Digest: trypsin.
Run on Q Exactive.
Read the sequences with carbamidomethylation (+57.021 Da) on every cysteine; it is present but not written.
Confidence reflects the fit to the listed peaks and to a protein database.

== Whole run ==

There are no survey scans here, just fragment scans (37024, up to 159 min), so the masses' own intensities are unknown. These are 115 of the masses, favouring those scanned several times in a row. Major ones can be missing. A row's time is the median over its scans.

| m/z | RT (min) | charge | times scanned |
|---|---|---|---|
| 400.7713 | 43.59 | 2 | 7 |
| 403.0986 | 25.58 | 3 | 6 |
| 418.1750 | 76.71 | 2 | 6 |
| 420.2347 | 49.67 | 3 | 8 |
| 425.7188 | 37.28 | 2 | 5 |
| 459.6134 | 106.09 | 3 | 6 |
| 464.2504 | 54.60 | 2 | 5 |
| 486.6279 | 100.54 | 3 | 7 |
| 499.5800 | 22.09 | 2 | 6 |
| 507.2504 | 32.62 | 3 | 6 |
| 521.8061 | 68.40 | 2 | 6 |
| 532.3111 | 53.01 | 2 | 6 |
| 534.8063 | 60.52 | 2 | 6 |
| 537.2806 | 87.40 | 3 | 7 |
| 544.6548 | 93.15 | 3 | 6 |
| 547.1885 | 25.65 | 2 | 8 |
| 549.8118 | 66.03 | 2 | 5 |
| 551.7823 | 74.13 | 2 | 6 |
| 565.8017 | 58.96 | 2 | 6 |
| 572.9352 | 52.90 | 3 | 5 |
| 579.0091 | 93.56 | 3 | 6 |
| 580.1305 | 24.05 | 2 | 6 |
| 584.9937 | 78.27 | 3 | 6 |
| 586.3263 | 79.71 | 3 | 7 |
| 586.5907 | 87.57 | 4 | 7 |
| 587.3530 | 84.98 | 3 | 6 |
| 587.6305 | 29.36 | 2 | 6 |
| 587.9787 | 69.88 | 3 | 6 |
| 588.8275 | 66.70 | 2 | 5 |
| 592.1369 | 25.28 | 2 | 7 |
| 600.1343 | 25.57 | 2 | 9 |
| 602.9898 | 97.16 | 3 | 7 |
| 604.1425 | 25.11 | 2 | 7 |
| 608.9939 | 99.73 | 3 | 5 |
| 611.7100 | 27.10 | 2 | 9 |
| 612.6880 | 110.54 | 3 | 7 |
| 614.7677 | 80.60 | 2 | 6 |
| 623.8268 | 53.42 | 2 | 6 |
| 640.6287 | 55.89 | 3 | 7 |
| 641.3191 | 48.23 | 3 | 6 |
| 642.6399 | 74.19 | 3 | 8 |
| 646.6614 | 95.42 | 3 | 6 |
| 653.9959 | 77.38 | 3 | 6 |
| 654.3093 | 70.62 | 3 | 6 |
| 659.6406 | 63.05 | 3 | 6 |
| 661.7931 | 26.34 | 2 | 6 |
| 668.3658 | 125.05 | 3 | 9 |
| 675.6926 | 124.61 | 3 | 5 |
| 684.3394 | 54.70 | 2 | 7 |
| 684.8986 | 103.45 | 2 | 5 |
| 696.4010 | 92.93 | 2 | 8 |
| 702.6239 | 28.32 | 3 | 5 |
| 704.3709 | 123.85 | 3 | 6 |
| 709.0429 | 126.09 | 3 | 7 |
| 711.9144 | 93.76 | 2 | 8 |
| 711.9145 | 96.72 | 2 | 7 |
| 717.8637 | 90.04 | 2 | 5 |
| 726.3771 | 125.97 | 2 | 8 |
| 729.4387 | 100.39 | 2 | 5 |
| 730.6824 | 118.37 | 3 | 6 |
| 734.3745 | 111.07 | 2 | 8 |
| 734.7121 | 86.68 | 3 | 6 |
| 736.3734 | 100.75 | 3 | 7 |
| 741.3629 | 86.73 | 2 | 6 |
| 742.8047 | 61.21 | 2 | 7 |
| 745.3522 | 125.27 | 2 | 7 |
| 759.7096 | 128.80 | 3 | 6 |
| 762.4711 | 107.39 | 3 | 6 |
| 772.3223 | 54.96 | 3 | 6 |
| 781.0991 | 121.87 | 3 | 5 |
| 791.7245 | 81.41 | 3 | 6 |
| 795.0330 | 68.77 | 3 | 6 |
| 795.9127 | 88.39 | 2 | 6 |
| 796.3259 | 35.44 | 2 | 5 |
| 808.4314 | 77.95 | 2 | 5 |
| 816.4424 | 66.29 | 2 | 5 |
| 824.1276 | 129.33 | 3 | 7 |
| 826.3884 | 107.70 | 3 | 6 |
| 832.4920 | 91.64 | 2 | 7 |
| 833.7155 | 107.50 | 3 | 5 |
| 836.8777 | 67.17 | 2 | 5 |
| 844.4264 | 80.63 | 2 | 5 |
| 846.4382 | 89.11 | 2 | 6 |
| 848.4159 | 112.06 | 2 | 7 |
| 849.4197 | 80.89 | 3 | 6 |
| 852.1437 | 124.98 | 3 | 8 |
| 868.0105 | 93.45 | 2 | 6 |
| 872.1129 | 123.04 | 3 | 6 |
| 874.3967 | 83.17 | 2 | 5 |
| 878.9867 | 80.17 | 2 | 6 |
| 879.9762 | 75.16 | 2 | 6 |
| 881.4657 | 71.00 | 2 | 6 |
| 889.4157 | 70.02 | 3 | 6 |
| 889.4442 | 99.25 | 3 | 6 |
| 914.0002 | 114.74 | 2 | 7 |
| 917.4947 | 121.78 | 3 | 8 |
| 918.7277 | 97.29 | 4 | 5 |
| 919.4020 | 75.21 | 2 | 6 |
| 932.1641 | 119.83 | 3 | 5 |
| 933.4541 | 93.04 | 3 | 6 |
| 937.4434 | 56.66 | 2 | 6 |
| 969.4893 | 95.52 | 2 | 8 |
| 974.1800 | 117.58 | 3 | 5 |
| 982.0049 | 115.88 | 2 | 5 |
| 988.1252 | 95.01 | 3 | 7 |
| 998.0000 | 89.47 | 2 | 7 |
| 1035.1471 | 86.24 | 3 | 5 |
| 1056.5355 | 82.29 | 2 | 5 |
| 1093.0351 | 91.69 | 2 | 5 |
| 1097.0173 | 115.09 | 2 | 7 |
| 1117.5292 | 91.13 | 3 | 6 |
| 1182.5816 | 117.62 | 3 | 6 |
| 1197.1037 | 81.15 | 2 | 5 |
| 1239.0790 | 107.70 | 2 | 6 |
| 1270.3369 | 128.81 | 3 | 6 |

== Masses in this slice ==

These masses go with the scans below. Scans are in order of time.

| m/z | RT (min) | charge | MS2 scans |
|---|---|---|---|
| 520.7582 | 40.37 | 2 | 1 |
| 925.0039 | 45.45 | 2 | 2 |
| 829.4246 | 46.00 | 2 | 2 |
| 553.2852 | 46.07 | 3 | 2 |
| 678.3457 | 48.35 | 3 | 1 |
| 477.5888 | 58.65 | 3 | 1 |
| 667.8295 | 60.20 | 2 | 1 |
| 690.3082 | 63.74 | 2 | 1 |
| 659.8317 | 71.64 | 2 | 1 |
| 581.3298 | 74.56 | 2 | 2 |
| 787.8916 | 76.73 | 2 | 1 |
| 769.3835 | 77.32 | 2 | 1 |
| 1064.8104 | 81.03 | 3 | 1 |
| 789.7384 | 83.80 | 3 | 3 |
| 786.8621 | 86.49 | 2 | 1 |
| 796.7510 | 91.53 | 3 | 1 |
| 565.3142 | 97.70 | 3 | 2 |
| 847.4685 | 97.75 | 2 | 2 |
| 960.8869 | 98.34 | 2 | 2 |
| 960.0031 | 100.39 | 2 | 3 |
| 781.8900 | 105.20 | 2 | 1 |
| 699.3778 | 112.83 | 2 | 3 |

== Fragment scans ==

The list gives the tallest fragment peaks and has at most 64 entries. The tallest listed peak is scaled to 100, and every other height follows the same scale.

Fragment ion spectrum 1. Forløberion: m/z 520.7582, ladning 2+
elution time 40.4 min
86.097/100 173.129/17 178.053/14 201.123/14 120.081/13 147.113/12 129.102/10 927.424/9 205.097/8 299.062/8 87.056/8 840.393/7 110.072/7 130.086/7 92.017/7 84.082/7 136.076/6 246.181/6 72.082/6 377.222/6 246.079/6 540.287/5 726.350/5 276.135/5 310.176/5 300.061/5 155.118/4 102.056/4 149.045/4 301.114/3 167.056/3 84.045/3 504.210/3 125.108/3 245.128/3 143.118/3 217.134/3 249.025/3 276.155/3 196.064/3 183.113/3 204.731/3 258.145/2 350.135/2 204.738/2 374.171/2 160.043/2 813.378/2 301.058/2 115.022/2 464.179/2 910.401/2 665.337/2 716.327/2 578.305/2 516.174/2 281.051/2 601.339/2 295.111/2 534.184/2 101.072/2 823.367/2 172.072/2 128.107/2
Labelled peaks: immonium V at 72.082; immonium E-18 at 84.045; immonium K-17 at 84.082; immonium L/I at 86.097; immonium N at 87.056; immonium E at 102.056; y1-18 at 129.102; y1-17 at 130.086; immonium Y at 136.076; y1 at 147.113; internal-NG at 172.072; a2 at 173.129; b2-18 at 183.113; b2 at 201.123; y2 at 246.181; internal-YM at 295.111; internal-NGE at 301.114; internal-GEY at 350.135; y3 at 377.222; internal-NGEY at 464.179; y4 at 540.287; y6 at 726.350; y7-17 at 823.367; y7 at 840.393; y8-17 at 910.401; y8 at 927.424
Candidate sequences:
#1 LSNGEYMVK: 99%

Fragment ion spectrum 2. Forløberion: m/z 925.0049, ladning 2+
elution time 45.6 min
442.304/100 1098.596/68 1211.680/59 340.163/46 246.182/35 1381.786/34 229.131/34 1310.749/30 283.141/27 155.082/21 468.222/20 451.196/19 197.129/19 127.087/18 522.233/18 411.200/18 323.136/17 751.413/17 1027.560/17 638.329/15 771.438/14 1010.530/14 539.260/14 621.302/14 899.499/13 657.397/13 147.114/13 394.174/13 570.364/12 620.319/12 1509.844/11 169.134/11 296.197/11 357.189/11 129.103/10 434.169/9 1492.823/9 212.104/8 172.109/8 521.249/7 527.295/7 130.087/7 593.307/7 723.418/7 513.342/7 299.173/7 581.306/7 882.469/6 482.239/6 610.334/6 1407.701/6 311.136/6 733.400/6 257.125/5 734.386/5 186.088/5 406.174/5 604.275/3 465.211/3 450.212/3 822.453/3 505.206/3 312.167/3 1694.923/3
Labelled peaks: a2 at 127.087; y1-18 at 129.103; y1-17 at 130.087; y1 at 147.114; b2 at 155.082; internal-PV-28 at 169.134; internal-GQ at 186.088; internal-PV at 197.129; b3 at 212.104; internal-QQ-28 at 229.131; y2 at 246.182; internal-QQ at 257.125; internal-PGQ at 283.141; internal-PVV at 296.197; internal-QAV at 299.173; a4 at 312.167; b4-17 at 323.136; b4 at 340.163; internal-PGQQ at 411.200; y4 at 442.304; b5-18 at 450.212; b5-17 at 451.196; b5 at 468.222; internal-PGQQA at 482.239; y5 at 513.342; b6-18 at 521.249; b6-17 at 522.233; b6 at 539.260; y6 at 570.364; internal-PGQQAV at 581.306; a7 at 610.334; b7-18 at 620.319; b7-17 at 621.302; b7 at 638.329; y7 at 657.397; a8 at 723.418; b8-18 at 733.400; b8-17 at 734.386; b8 at 751.413; y8 at 771.438; b9 at 822.453; y9-17 at 882.469; y9 at 899.499; y10-17 at 1010.530; y10 at 1027.560; y11 at 1098.596; y12 at 1211.680; y13 at 1310.749; y14 at 1381.786; b15 at 1407.701; y15-17 at 1492.823; y15 at 1509.844; y17 at 1694.923
Candidate sequences:
#1 GPGQQAVIAQQNSGAPVVK: 99%

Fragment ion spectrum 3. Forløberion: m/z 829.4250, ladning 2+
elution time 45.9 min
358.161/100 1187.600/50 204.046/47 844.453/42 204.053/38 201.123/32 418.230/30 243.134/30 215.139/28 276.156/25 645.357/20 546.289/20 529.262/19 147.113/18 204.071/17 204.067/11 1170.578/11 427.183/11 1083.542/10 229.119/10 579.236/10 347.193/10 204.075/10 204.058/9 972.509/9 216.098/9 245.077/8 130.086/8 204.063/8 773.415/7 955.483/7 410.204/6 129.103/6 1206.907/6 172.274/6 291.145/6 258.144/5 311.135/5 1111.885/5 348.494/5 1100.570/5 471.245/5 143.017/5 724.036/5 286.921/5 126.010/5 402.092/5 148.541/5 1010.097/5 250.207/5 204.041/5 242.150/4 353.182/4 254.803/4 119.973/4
Labelled peaks: y1-18 at 129.103; y1-17 at 130.086; y1 at 147.113; internal-LS at 201.123; a2 at 215.139; internal-SQ at 216.098; internal-DL at 229.119; b2 at 243.134; internal-ED at 245.077; y2-18 at 258.144; y2 at 276.156; y3 at 347.193; b3 at 358.161; y4 at 418.230; b4 at 471.245; y5-17 at 529.262; y5 at 546.289; y6 at 645.357; y7 at 773.415; y8 at 844.453; y9-17 at 955.483; y9 at 972.509; y10-17 at 1083.542; y10 at 1100.570; y11-17 at 1170.578; y11 at 1187.600
Candidate sequences:
#1 IEDLSQQAQVQAAEK: 99%

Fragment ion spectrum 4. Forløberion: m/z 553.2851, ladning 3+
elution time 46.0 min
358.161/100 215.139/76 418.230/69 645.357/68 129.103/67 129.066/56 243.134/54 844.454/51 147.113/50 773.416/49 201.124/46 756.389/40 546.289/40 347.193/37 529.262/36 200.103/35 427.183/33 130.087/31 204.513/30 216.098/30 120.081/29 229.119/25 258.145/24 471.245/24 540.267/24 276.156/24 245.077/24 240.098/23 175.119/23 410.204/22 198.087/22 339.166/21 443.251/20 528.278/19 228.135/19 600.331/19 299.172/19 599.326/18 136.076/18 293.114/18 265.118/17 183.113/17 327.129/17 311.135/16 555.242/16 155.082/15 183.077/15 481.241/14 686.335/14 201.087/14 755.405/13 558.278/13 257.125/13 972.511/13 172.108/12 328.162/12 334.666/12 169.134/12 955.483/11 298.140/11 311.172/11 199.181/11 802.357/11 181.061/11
The same neutral mass as scan 3, at another charge and at about the same time. Shared peaks include that scan's y2, y3, y4, y5, y6, y7, y8 and y9.
Labelled peaks: y1-18 at 129.103; y1-17 at 130.087; y1 at 147.113; internal-QA-28 at 172.108; internal-AE-18 at 183.077; internal-LS-18 at 183.113; internal-SQ-18 at 198.087; internal-QA at 200.103; internal-AE at 201.087; internal-LS at 201.124; a2 at 215.139; internal-SQ at 216.098; internal-QV at 228.135; internal-DL at 229.119; b2 at 243.134; internal-ED at 245.077; internal-QQ at 257.125; y2-18 at 258.145; y2 at 276.156; internal-AQV at 299.172; internal-QQA at 328.162; y3 at 347.193; b3 at 358.161; y4 at 418.230; a4 at 443.251; b4 at 471.245; y5-18 at 528.278; y5-17 at 529.262; b5-18 at 540.267; y5 at 546.289; b5 at 558.278; y6 at 645.357; b6 at 686.335; y7-18 at 755.405; y7-17 at 756.389; y7 at 773.416; y8 at 844.454; y9-17 at 955.483; y9 at 972.511
Candidate sequences:
#1 IEDLSQQAQVQAAEK: 99%

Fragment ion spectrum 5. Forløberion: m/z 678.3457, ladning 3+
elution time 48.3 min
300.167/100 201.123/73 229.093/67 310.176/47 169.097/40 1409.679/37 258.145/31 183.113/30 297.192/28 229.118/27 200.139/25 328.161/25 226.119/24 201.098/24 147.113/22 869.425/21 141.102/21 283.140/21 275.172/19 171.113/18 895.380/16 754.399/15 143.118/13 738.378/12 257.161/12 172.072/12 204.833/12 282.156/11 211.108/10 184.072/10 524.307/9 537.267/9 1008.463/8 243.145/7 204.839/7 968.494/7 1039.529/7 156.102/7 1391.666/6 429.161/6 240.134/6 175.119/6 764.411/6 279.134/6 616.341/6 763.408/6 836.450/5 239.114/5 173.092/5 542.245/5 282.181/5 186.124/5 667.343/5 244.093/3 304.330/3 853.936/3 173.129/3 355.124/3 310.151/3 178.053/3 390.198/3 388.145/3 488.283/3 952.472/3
Labelled peaks: y1 at 147.113; b3 at 172.072; a4 at 201.098; b4 at 229.093; internal-GDA at 244.093; internal-PAK at 297.192; a5 at 300.167; b5-18 at 310.151; y2 at 310.176; b5 at 328.161; y4 at 524.307; y6 at 754.399; y7 at 869.425; y8 at 968.494; y9 at 1039.529; y13-18 at 1391.666; y13 at 1409.679
Candidate sequences:
#1 GGGGVPAKPTGDAVDTETIYK: 99%

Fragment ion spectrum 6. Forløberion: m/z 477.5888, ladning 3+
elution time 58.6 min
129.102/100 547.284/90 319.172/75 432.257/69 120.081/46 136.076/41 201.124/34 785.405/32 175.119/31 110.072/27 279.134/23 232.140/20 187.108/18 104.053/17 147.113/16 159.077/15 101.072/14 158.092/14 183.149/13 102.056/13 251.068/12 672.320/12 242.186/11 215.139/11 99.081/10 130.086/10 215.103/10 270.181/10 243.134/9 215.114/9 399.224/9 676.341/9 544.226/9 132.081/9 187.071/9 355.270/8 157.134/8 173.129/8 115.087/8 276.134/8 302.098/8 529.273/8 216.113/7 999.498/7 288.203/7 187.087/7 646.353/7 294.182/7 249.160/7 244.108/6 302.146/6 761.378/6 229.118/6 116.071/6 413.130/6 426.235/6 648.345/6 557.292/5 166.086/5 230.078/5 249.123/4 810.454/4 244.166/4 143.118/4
Labelled peaks: immonium E at 102.056; y1-17 at 158.092; y1 at 175.119; y2-17 at 215.114; y2 at 232.140; b2 at 242.186; internal-GED at 302.098; y3-17 at 302.146; y3 at 319.172; b3 at 355.270; y4 at 432.257; y5-18 at 529.273; y5 at 547.284; y6 at 646.353; y7 at 761.378; b7 at 785.405; b9 at 999.498
Candidate sequences:
#1 IKIEGEDVDLSGR: 98%

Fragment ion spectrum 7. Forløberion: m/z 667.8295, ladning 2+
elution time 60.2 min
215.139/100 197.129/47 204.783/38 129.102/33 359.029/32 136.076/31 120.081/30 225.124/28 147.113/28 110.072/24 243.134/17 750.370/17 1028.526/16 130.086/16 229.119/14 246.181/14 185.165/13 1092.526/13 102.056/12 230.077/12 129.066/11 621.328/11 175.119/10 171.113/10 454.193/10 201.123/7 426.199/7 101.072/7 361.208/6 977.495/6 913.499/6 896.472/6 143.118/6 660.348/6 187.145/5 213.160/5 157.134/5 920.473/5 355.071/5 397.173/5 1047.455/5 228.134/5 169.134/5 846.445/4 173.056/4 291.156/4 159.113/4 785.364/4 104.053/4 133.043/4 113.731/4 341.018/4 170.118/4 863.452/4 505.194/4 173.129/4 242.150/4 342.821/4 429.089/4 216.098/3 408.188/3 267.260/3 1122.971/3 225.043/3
Labelled peaks: a1 at 102.056; immonium M at 104.053; y1-18 at 129.102; y1-17 at 130.086; y1 at 147.113; a2 at 215.139; b2-18 at 225.124; internal-GGL at 228.134; internal-DGG at 230.077; b2 at 243.134; y2 at 246.181; y3 at 361.208; b4-18 at 397.173; b5-18 at 454.193; internal-EM[Oxidation]ID at 505.194; y5 at 621.328; y6 at 750.370; y7 at 863.452; y9-64 at 913.499; y8 at 920.473; y9 at 977.495; y10-64 at 1028.526; y10 at 1092.526
Candidate sequences:
#1 EIDGGLEM[Oxidation]IDVK: 99%

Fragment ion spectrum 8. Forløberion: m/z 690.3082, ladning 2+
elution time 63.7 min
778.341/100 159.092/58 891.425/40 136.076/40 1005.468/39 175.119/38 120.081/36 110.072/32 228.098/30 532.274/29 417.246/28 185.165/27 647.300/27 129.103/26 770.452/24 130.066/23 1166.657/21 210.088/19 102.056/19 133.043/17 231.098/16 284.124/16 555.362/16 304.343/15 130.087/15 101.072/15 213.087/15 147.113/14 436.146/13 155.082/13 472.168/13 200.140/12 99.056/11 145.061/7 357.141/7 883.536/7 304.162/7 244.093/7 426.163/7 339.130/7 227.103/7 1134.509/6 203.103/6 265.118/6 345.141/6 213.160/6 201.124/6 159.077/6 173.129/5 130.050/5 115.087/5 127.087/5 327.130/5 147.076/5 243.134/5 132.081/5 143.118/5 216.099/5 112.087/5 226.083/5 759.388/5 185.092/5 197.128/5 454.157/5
Labelled peaks: immonium E at 102.056; immonium R-17 at 112.087; b2 at 145.061; y1 at 175.119; b3-18 at 228.098; y2 at 304.162; internal-TEN-18 at 327.130; internal-TEN at 345.141; b4-18 at 357.141; y3 at 417.246; b5-17 at 472.168; y4 at 532.274; y5 at 647.300; y6 at 778.341; y7 at 891.425; y8 at 1005.468; y9 at 1134.509
Candidate sequences:
#1 GSTENIMDDIER: 99%

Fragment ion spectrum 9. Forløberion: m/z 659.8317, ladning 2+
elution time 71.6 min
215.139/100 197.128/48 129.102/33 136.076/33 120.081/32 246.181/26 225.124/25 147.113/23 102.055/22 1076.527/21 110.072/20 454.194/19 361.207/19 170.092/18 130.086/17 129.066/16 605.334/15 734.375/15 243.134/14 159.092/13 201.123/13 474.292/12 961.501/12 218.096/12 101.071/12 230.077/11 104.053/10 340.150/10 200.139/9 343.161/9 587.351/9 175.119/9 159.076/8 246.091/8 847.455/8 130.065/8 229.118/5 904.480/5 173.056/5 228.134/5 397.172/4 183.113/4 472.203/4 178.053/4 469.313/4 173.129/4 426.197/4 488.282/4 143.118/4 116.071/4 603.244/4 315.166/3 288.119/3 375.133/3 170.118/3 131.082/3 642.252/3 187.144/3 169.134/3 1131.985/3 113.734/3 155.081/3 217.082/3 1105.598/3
Compared with scan 7, the neutral mass is about 16.00 Da lighter. Recurring here: scan 7's b2, y1, y2 and y3. Moved by the same mass: that scan's y5 to 605.334, y6 to 734.375, y7 to 847.455, y8 to 904.480, y9 to 961.501.
Labelled peaks: a1 at 102.055; immonium M at 104.053; y1-18 at 129.102; y1-17 at 130.086; y1 at 147.113; internal-DG at 173.056; internal-ID-28 at 201.123; a2 at 215.139; b2-18 at 225.124; internal-GGL at 228.134; internal-ID at 229.118; internal-DGG at 230.077; b2 at 243.134; y2 at 246.181; b3-18 at 340.150; internal-IDGG at 343.161; y3 at 361.207; b4-18 at 397.172; b5-18 at 454.194; b5 at 472.203; y4 at 474.292; y5 at 605.334; y6 at 734.375; y7 at 847.455; y8 at 904.480; y9 at 961.501; y10 at 1076.527
Candidate sequences:
#1 EIDGGLEMIDVK: 99%

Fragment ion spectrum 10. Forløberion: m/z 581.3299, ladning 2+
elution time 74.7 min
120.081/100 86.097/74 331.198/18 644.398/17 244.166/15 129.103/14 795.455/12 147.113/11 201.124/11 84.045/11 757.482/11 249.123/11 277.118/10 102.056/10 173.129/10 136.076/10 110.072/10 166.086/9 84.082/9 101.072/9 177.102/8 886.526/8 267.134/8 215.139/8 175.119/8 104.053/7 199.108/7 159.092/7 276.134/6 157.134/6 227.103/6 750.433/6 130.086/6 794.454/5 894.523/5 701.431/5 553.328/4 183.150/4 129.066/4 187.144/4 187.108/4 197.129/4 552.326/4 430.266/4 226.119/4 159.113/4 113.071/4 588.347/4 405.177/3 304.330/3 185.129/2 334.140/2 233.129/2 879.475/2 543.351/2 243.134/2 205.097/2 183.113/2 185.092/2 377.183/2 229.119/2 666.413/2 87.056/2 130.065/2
Labelled peaks: immonium E-18 at 84.045; immonium K-17 at 84.082; immonium L/I at 86.097; a2 at 101.072; immonium E at 102.056; immonium F at 120.081; b2 at 129.066; y1-18 at 129.103; y1-17 at 130.086; y1 at 147.113; internal-VS-28 at 159.113; internal-GF-28 at 177.102; internal-SP at 185.092; internal-VS at 187.108; internal-IT-28 at 187.144; internal-IT-18 at 197.129; internal-GF at 205.097; internal-IT at 215.139; internal-EI at 243.134; y2 at 244.166; internal-FE-28 at 249.123; b3 at 276.134; internal-FE at 277.118; y3 at 331.198; internal-GFE at 334.140; a4 at 377.183; b4 at 405.177; y4 at 430.266; y5 at 543.351; y6 at 644.398; y7 at 757.482; y8 at 886.526
Candidate sequences:
#1 AGFEITLVSPK: 99%

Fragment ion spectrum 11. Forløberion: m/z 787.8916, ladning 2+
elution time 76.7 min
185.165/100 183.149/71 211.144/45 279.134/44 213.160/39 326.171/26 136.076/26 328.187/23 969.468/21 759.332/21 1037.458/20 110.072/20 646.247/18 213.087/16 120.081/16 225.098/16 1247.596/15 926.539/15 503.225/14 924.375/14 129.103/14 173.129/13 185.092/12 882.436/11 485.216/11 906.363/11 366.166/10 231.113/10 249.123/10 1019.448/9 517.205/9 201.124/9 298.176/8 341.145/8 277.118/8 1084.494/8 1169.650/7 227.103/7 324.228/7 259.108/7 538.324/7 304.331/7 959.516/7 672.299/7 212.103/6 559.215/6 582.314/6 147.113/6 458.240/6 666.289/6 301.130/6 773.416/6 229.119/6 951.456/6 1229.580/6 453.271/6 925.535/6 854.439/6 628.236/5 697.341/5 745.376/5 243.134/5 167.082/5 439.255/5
Labelled peaks: immonium H at 110.072; immonium Y at 136.076; internal-SP-18 at 167.082; internal-PI-28 at 183.149; internal-SP at 185.092; a2 at 185.165; internal-LD-28 at 201.124; internal-PI at 211.144; internal-DP at 213.087; b2 at 213.160; internal-HS at 225.098; internal-LD at 229.119; internal-IE at 243.134; y2 at 279.134; internal-YH at 301.130; internal-PII at 324.228; internal-LDP at 326.171; b3 at 328.187; y3 at 366.166; internal-LDPI at 439.255; internal-PIIE at 453.271; y4-18 at 485.216; y4 at 503.225; internal-EYHS at 517.205; b5 at 538.324; internal-EEYH at 559.215; internal-PIIEE at 582.314; y5 at 666.289; internal-PIIEEY at 745.376; y7-18 at 906.363; y7 at 924.375; y8-18 at 1019.448; y8 at 1037.458; y10-18 at 1229.580; y10 at 1247.596
Candidate sequences:
#1 VLDPIIEEYHSPY: 99%

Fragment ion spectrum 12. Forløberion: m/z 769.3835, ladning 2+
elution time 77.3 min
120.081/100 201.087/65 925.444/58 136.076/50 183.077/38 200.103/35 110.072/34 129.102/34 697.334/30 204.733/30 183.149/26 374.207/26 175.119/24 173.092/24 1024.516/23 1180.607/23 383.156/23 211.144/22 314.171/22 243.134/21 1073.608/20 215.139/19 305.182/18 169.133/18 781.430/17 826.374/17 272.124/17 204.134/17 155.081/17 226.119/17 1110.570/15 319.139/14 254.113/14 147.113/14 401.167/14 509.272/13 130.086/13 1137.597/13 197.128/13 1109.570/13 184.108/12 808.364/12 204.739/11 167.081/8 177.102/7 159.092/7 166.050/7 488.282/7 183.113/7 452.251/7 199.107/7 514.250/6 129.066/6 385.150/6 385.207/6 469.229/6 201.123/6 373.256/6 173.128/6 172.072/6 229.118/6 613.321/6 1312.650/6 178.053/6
Labelled peaks: immonium F at 120.081; y1-18 at 129.102; y1-17 at 130.086; y1 at 147.113; a2 at 173.092; b2-18 at 183.077; b2 at 201.087; internal-VE-28 at 201.123; y2 at 204.134; internal-EL-28 at 215.139; internal-VE at 229.118; internal-EL at 243.134; b3-18 at 254.113; b3 at 272.124; y3 at 305.182; internal-AEL at 314.171; b4-18 at 383.156; internal-AAEL at 385.207; b4 at 401.167; y4 at 452.251; y5 at 509.272; b5 at 514.250; b6 at 613.321; y7 at 697.334; y8-18 at 808.364; y8 at 826.374; y9 at 925.444; y10 at 1024.516; y11 at 1137.597
Candidate sequences:
#1 EAAELVVEGMGFTGK: 99%
Probably mixed in: AQNGFTPLYMAAQEGHVDVVR (3+, m/z 768.38): y1 at 175.119; b2 at 200.103; y3 at 373.256; y4 at 488.282; y7 at 781.430; y10 at 1109.570; y11 at 1180.607

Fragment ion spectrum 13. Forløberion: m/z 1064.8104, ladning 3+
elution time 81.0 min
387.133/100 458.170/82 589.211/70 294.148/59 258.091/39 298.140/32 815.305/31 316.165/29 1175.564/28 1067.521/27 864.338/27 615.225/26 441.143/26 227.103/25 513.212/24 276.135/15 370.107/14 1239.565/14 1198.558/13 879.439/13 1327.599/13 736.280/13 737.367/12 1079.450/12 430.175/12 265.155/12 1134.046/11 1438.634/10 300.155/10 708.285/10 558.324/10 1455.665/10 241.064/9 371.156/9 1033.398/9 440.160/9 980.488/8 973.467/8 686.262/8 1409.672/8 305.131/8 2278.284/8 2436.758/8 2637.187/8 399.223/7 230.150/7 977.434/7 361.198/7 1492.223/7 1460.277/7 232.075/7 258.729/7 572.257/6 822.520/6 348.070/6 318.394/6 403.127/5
Labelled peaks: internal-PE at 227.103; y2-64 at 230.150; b2 at 258.091; internal-FQ at 276.135; y2 at 294.148; internal-PEA at 298.140; b3 at 387.133; a4 at 430.175; b4-18 at 440.160; b4 at 458.170; b5 at 589.211; a6 at 708.285; b6 at 736.280; b7 at 864.338; y8 at 973.467; y10-64 at 1175.564; y10 at 1239.565; y12 at 1409.672
Candidate sequences:
#1 CPEAMFQPSFLGMEASGIHETTYNSIM[Oxidation]K: 90%

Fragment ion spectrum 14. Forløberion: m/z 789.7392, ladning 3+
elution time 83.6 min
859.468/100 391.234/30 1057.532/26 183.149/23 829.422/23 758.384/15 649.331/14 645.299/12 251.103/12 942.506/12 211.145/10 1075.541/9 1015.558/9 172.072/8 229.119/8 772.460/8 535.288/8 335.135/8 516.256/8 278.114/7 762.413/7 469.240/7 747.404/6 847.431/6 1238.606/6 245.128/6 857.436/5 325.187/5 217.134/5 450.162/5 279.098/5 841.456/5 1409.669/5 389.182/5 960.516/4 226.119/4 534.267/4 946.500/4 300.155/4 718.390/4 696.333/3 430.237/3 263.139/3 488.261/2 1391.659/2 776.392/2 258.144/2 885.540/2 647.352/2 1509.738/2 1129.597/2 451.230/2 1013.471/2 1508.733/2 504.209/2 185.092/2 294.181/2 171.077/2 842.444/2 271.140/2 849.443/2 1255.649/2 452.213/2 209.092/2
Labelled peaks: internal-NG at 172.072; internal-PL-28 at 183.149; internal-SP at 185.092; b2-18 at 209.092; internal-PL at 211.145; internal-PF-28 at 217.134; internal-LD at 229.119; internal-PF at 245.128; internal-DY-28 at 251.103; internal-NGV at 271.140; internal-YN at 278.114; internal-DY at 279.098; y2 at 294.181; internal-ALD at 300.155; internal-PLN at 325.187; internal-YNG at 335.135; internal-GSPF at 389.182; y3 at 391.234; y8(2+) at 430.237; internal-DYNG at 450.162; internal-HELA at 451.230; internal-PLNGS at 469.240; b5-18 at 516.256; b5 at 534.267; y5 at 535.288; b6-18 at 645.299; internal-PGLHEL at 647.352; y6 at 649.331; b13-18(2+) at 696.333; b7-18 at 758.384; y7 at 762.413; b7 at 776.392; b8-18 at 829.422; y8-18 at 841.456; y8-17 at 842.444; b8 at 847.431; y8 at 859.468; b9-18 at 942.506; b9 at 960.516; y10 at 1015.558; b10-18 at 1057.532; b10 at 1075.541; y11 at 1129.597; b11 at 1238.606; b13-18 at 1391.659; b13 at 1409.669; b14 at 1508.733; b14 13C at 1509.738
Candidate sequences:
#1 EPGLHELALDYNGVPLNGSPFK: 99%

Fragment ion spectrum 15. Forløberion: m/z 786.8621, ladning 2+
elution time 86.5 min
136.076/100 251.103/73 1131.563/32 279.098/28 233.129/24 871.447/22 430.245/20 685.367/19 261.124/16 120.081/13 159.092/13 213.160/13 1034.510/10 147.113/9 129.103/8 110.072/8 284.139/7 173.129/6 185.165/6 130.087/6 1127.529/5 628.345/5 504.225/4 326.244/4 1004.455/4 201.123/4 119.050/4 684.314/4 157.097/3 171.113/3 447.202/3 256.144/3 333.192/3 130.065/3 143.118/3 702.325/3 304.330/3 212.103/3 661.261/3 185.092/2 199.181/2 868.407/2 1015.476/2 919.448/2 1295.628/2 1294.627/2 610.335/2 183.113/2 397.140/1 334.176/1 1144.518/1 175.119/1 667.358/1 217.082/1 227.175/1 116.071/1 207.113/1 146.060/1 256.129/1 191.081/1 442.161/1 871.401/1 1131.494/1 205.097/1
Labelled peaks: y1-18 at 129.103; y1-17 at 130.087; immonium Y at 136.076; y1 at 147.113; immonium W at 159.092; internal-YP-28 at 233.129; a2 at 251.103; internal-GPT at 256.129; internal-PW-28 at 256.144; internal-YP at 261.124; b2 at 279.098; internal-PW at 284.139; y2 at 333.192; y3 at 430.245; b3 at 442.161; internal-PYW at 447.202; internal-PYWG at 504.225; y5-18 at 610.335; y5 at 628.345; y6-18 at 667.358; y6 at 685.367; internal-PYWGPT at 702.325; y7 at 871.447; y8 at 1034.510; y9 at 1131.563; y10 at 1294.627; y10 13C at 1295.628
Candidate sequences:
#1 DYYPYWGPTPWK: 99%

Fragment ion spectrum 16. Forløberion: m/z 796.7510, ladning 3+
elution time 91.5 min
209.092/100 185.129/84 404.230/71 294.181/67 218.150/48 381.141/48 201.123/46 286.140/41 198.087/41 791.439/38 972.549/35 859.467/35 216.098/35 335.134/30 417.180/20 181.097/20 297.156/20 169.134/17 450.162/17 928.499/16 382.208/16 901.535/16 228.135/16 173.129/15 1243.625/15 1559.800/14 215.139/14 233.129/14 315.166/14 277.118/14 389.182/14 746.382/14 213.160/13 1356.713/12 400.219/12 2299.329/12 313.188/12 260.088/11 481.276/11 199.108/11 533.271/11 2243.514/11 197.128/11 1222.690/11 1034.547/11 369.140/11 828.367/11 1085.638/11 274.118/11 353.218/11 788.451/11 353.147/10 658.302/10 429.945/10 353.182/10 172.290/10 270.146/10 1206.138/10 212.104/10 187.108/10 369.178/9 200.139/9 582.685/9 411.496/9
Labelled peaks: b2 at 185.129; y2-18 at 200.139; y2-17 at 201.123; y2 at 218.150; internal-QSV-18 at 297.156; b3 at 313.188; internal-QSV at 315.166; b4-18 at 382.208; b4 at 400.219; y3 at 404.230; b5-18 at 481.276; y4 at 533.271; y6 at 746.382; y7 at 859.467; b17(2+) at 928.499; y8 at 972.549; y9 at 1085.638; y10 at 1222.690
Candidate sequences:
#1 AIQSVQGFGYDHLILNVEWAK: 99%

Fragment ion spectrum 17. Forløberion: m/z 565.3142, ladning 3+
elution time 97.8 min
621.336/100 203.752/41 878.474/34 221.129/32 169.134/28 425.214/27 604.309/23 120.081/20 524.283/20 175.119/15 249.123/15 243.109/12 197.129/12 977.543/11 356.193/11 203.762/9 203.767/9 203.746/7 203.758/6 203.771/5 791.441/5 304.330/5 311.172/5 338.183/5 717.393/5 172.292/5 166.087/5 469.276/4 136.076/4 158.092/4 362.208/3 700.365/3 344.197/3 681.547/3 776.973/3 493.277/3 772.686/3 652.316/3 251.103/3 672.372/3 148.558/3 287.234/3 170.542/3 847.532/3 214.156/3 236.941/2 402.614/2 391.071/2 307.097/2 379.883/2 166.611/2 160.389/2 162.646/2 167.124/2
Labelled peaks: immonium F at 120.081; immonium Y at 136.076; y1-17 at 158.092; internal-PV-28 at 169.134; y1 at 175.119; internal-PV at 197.129; a2 at 221.129; internal-NQ at 243.109; b2 at 249.123; internal-SY at 251.103; y5(2+) at 311.172; y2 at 338.183; b3-18 at 344.197; internal-LNQ at 356.193; b3 at 362.208; y3 at 425.214; internal-LNQL at 469.276; y4 at 524.283; b5 at 604.309; y5 at 621.336; b6-17 at 700.365; b6 at 717.393; y7 at 791.441; y8 at 878.474; y9 at 977.543
Candidate sequences:
#1 TFLNQLVSGLPVSYR: 99%

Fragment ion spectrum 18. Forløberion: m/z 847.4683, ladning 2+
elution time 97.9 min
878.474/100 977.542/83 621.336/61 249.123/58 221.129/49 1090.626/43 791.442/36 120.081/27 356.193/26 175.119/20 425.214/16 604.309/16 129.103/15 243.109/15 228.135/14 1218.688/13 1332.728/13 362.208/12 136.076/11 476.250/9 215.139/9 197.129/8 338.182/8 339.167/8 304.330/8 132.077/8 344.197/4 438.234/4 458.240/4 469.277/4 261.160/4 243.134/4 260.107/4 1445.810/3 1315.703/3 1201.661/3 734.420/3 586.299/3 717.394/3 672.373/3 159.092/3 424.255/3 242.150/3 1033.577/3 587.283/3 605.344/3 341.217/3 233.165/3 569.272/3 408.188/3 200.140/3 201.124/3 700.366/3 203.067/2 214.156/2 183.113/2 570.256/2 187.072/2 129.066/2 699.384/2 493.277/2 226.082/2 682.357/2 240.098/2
Same neutral mass as scan 17, in a different charge state and at about the same time. Recurring here: scan 17's b6, y1, y2, y3, y5, y7, y8 and y9.
Labelled peaks: immonium F at 120.081; immonium Y at 136.076; y1 at 175.119; internal-PV at 197.129; internal-LN-28 at 200.140; internal-QL-28 at 214.156; a2 at 221.129; internal-LN at 228.135; internal-FL-28 at 233.165; internal-QL at 242.150; internal-NQ at 243.109; b2 at 249.123; internal-FL at 261.160; y2 at 338.182; internal-QLV at 341.217; b3-18 at 344.197; internal-LNQ at 356.193; b3 at 362.208; y3-17 at 408.188; y3 at 425.214; b4-18 at 458.240; internal-LNQL at 469.277; b4 at 476.250; b5-18 at 586.299; b5-17 at 587.283; b5 at 604.309; y5 at 621.336; b6-18 at 699.384; b6-17 at 700.366; b6 at 717.394; y6 at 734.420; y7 at 791.442; y8 at 878.474; y9 at 977.542; y10 at 1090.626; y11-17 at 1201.661; y11 at 1218.688; y12-17 at 1315.703; y12 at 1332.728; y13 at 1445.810
Candidate sequences:
#1 TFLNQLVSGLPVSYR: 99%

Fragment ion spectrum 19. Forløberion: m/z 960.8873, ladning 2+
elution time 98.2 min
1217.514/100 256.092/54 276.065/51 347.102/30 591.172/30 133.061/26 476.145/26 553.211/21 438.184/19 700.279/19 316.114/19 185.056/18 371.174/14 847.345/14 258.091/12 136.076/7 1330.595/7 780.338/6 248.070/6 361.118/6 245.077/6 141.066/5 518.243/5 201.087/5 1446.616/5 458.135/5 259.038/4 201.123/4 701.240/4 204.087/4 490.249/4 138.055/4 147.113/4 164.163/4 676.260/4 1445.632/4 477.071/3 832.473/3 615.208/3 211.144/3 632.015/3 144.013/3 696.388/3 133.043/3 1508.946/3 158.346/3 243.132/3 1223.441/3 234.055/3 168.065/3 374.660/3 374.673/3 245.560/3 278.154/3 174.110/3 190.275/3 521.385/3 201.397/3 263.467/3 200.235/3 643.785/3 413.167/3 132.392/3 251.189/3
Labelled peaks: immonium C(cam) at 133.043; y1 at 147.113; internal-AE at 201.087; internal-IP at 211.144; internal-ED at 245.077; a2 at 248.070; internal-PC at 258.091; b2 at 276.065; y2 at 278.154; internal-AED at 316.114; b3 at 347.102; internal-CAE at 361.118; internal-IPC at 371.174; y3 at 438.184; b4-18 at 458.135; b4 at 476.145; internal-PCLF at 518.243; y4 at 553.211; b5 at 591.172; y5 at 700.279; internal-PCLFFD at 780.338; y6 at 847.345; y9 at 1217.514; y10 at 1330.595; y11 at 1445.632
Candidate sequences:
#1 DCAEDIPCLFFDCMK: 99%

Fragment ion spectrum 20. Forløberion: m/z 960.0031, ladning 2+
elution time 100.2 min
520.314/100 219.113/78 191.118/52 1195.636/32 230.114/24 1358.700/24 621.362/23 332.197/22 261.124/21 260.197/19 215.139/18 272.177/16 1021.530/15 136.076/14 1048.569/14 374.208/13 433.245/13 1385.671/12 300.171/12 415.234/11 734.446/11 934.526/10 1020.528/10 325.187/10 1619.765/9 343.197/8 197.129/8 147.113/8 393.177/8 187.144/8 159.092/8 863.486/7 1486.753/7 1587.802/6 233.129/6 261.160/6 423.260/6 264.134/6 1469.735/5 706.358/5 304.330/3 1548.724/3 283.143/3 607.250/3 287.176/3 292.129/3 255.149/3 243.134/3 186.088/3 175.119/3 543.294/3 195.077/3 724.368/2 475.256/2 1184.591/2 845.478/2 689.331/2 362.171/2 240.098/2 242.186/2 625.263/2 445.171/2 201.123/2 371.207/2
Labelled peaks: immonium Y at 136.076; y1 at 147.113; internal-NA at 186.088; internal-LT-28 at 187.144; a2 at 191.118; internal-LT-18 at 197.129; internal-LT at 215.139; b2 at 219.113; internal-TQ at 230.114; internal-PY-28 at 233.129; y2-18 at 242.186; internal-EL at 243.134; y2 at 260.197; internal-PY at 261.124; internal-FL at 261.160; internal-QY-28 at 264.134; internal-QY at 292.129; internal-LTQ-18 at 325.187; b3 at 332.197; internal-LTQ at 343.197; internal-TPY at 362.171; internal-PYI at 374.208; internal-TQY at 393.177; b4-18 at 415.234; y3 at 423.260; b4 at 433.245; internal-LTPY at 475.256; y4 at 520.314; b5-18 at 543.294; y5 at 621.362; b6-18 at 706.358; b6 at 724.368; y6 at 734.446; y7-18 at 845.478; y7 at 863.486; y8 at 934.526; y9 at 1048.569; y10 at 1195.636; y11 at 1358.700; y12-17 at 1469.735; y12 at 1486.753; y13 at 1587.802
Candidate sequences:
#1 AFLTQYFNAELTPYIK: 99%

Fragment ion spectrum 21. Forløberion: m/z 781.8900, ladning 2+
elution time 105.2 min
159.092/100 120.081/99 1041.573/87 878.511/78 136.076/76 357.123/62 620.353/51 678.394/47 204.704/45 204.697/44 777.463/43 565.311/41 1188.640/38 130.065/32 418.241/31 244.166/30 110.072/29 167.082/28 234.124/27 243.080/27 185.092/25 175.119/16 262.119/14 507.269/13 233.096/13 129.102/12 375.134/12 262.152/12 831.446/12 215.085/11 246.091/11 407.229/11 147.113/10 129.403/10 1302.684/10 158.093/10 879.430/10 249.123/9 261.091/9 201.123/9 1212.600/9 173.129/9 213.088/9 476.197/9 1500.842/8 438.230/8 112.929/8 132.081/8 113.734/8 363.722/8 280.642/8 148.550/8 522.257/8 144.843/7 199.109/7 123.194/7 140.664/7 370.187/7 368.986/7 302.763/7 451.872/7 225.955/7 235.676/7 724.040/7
Labelled peaks: immonium F at 120.081; immonium Y at 136.076; y1-17 at 158.093; internal-TV-28 at 173.129; y1 at 175.119; internal-TV at 201.123; a2 at 233.096; internal-NF-28 at 234.124; b2-18 at 243.080; internal-MN at 246.091; b2 at 261.091; internal-NF at 262.119; y2 at 262.152; b3-18 at 357.123; b3 at 375.134; y4 at 418.241; y5 at 565.311; y6 at 678.394; y7 at 777.463; y8 at 878.511; y9 at 1041.573; y10 at 1188.640; y11 at 1302.684
Candidate sequences:
#1 EMNFYTVLFGVSR: 99%

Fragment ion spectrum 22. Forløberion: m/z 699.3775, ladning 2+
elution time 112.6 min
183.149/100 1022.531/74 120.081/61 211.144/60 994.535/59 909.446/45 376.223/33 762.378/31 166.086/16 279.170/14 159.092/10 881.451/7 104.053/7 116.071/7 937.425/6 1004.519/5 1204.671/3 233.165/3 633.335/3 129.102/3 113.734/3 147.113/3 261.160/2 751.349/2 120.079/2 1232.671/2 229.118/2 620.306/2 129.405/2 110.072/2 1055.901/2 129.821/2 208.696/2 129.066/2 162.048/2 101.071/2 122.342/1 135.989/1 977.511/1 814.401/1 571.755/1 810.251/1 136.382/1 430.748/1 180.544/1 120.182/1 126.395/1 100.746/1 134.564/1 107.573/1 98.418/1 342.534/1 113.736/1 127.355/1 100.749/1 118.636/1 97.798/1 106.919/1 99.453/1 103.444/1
Labelled peaks: immonium F at 120.081; y1 at 166.086; internal-LP-28 at 183.149; internal-LP at 211.144; y2-18 at 261.160; y2 at 279.170; y3 at 376.223; b5 at 633.335; b6 at 762.378; a7 at 881.451; b7 at 909.446; a8 at 994.535; b8-18 at 1004.519; b8 at 1022.531; a10 at 1204.671; b10 at 1232.671
Candidate sequences:
#1 RISFEEFLPIF: 99%

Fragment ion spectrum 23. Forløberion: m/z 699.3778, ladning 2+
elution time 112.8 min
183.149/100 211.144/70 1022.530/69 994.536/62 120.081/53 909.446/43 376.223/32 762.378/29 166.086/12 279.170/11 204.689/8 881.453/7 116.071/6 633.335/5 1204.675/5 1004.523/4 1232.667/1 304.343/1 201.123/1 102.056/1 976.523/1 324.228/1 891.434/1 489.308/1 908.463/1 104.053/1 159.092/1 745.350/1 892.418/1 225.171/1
Same precursor as scan 22 and at about the same time. Recurring here: that scan's b5, b6, b7, b8, b10, y1, y2 and y3.
Labelled peaks: immonium E at 102.056; immonium F at 120.081; y1 at 166.086; internal-LP-28 at 183.149; internal-IS at 201.123; internal-LP at 211.144; y2 at 279.170; internal-LPI at 324.228; y3 at 376.223; y4 at 489.308; b5 at 633.335; b6-17 at 745.350; b6 at 762.378; a7 at 881.453; b7-18 at 891.434; b7-17 at 892.418; b7 at 909.446; a8 at 994.536; b8-18 at 1004.523; b8 at 1022.530; a10 at 1204.675; b10 at 1232.667
Candidate sequences:
#1 RISFEEFLPIF: 99%

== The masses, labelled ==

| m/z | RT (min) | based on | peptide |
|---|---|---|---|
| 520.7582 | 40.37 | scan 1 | LSNGEYMVK |
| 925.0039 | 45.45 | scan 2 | GPGQQAVIAQQNSGAPVVK |
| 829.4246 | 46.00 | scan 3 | IEDLSQQAQVQAAEK |
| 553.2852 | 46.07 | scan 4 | IEDLSQQAQVQAAEK |
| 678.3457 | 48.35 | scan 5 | GGGGVPAKPTGDAVDTETIYK |
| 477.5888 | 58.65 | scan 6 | IKIEGEDVDLSGR |
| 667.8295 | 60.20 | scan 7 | EIDGGLEM[Oxidation]IDVK |
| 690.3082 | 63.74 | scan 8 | GSTENIMDDIER |
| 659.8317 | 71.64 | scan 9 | EIDGGLEMIDVK |
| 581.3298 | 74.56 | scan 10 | AGFEITLVSPK |
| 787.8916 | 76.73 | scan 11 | VLDPIIEEYHSPY |
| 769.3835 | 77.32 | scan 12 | EAAELVVEGMGFTGK |
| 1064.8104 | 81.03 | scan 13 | CPEAMFQPSFLGMEASGIHETTYNSIM[Oxidation]K |
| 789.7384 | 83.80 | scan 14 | EPGLHELALDYNGVPLNGSPFK |
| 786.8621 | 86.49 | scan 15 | DYYPYWGPTPWK |
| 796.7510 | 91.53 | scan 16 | AIQSVQGFGYDHLILNVEWAK |
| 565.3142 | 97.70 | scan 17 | TFLNQLVSGLPVSYR |
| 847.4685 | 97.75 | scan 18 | TFLNQLVSGLPVSYR |
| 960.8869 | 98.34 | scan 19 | DCAEDIPCLFFDCMK |
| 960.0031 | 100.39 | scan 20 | AFLTQYFNAELTPYIK |
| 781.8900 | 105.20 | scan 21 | EMNFYTVLFGVSR |
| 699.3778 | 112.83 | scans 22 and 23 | RISFEEFLPIF |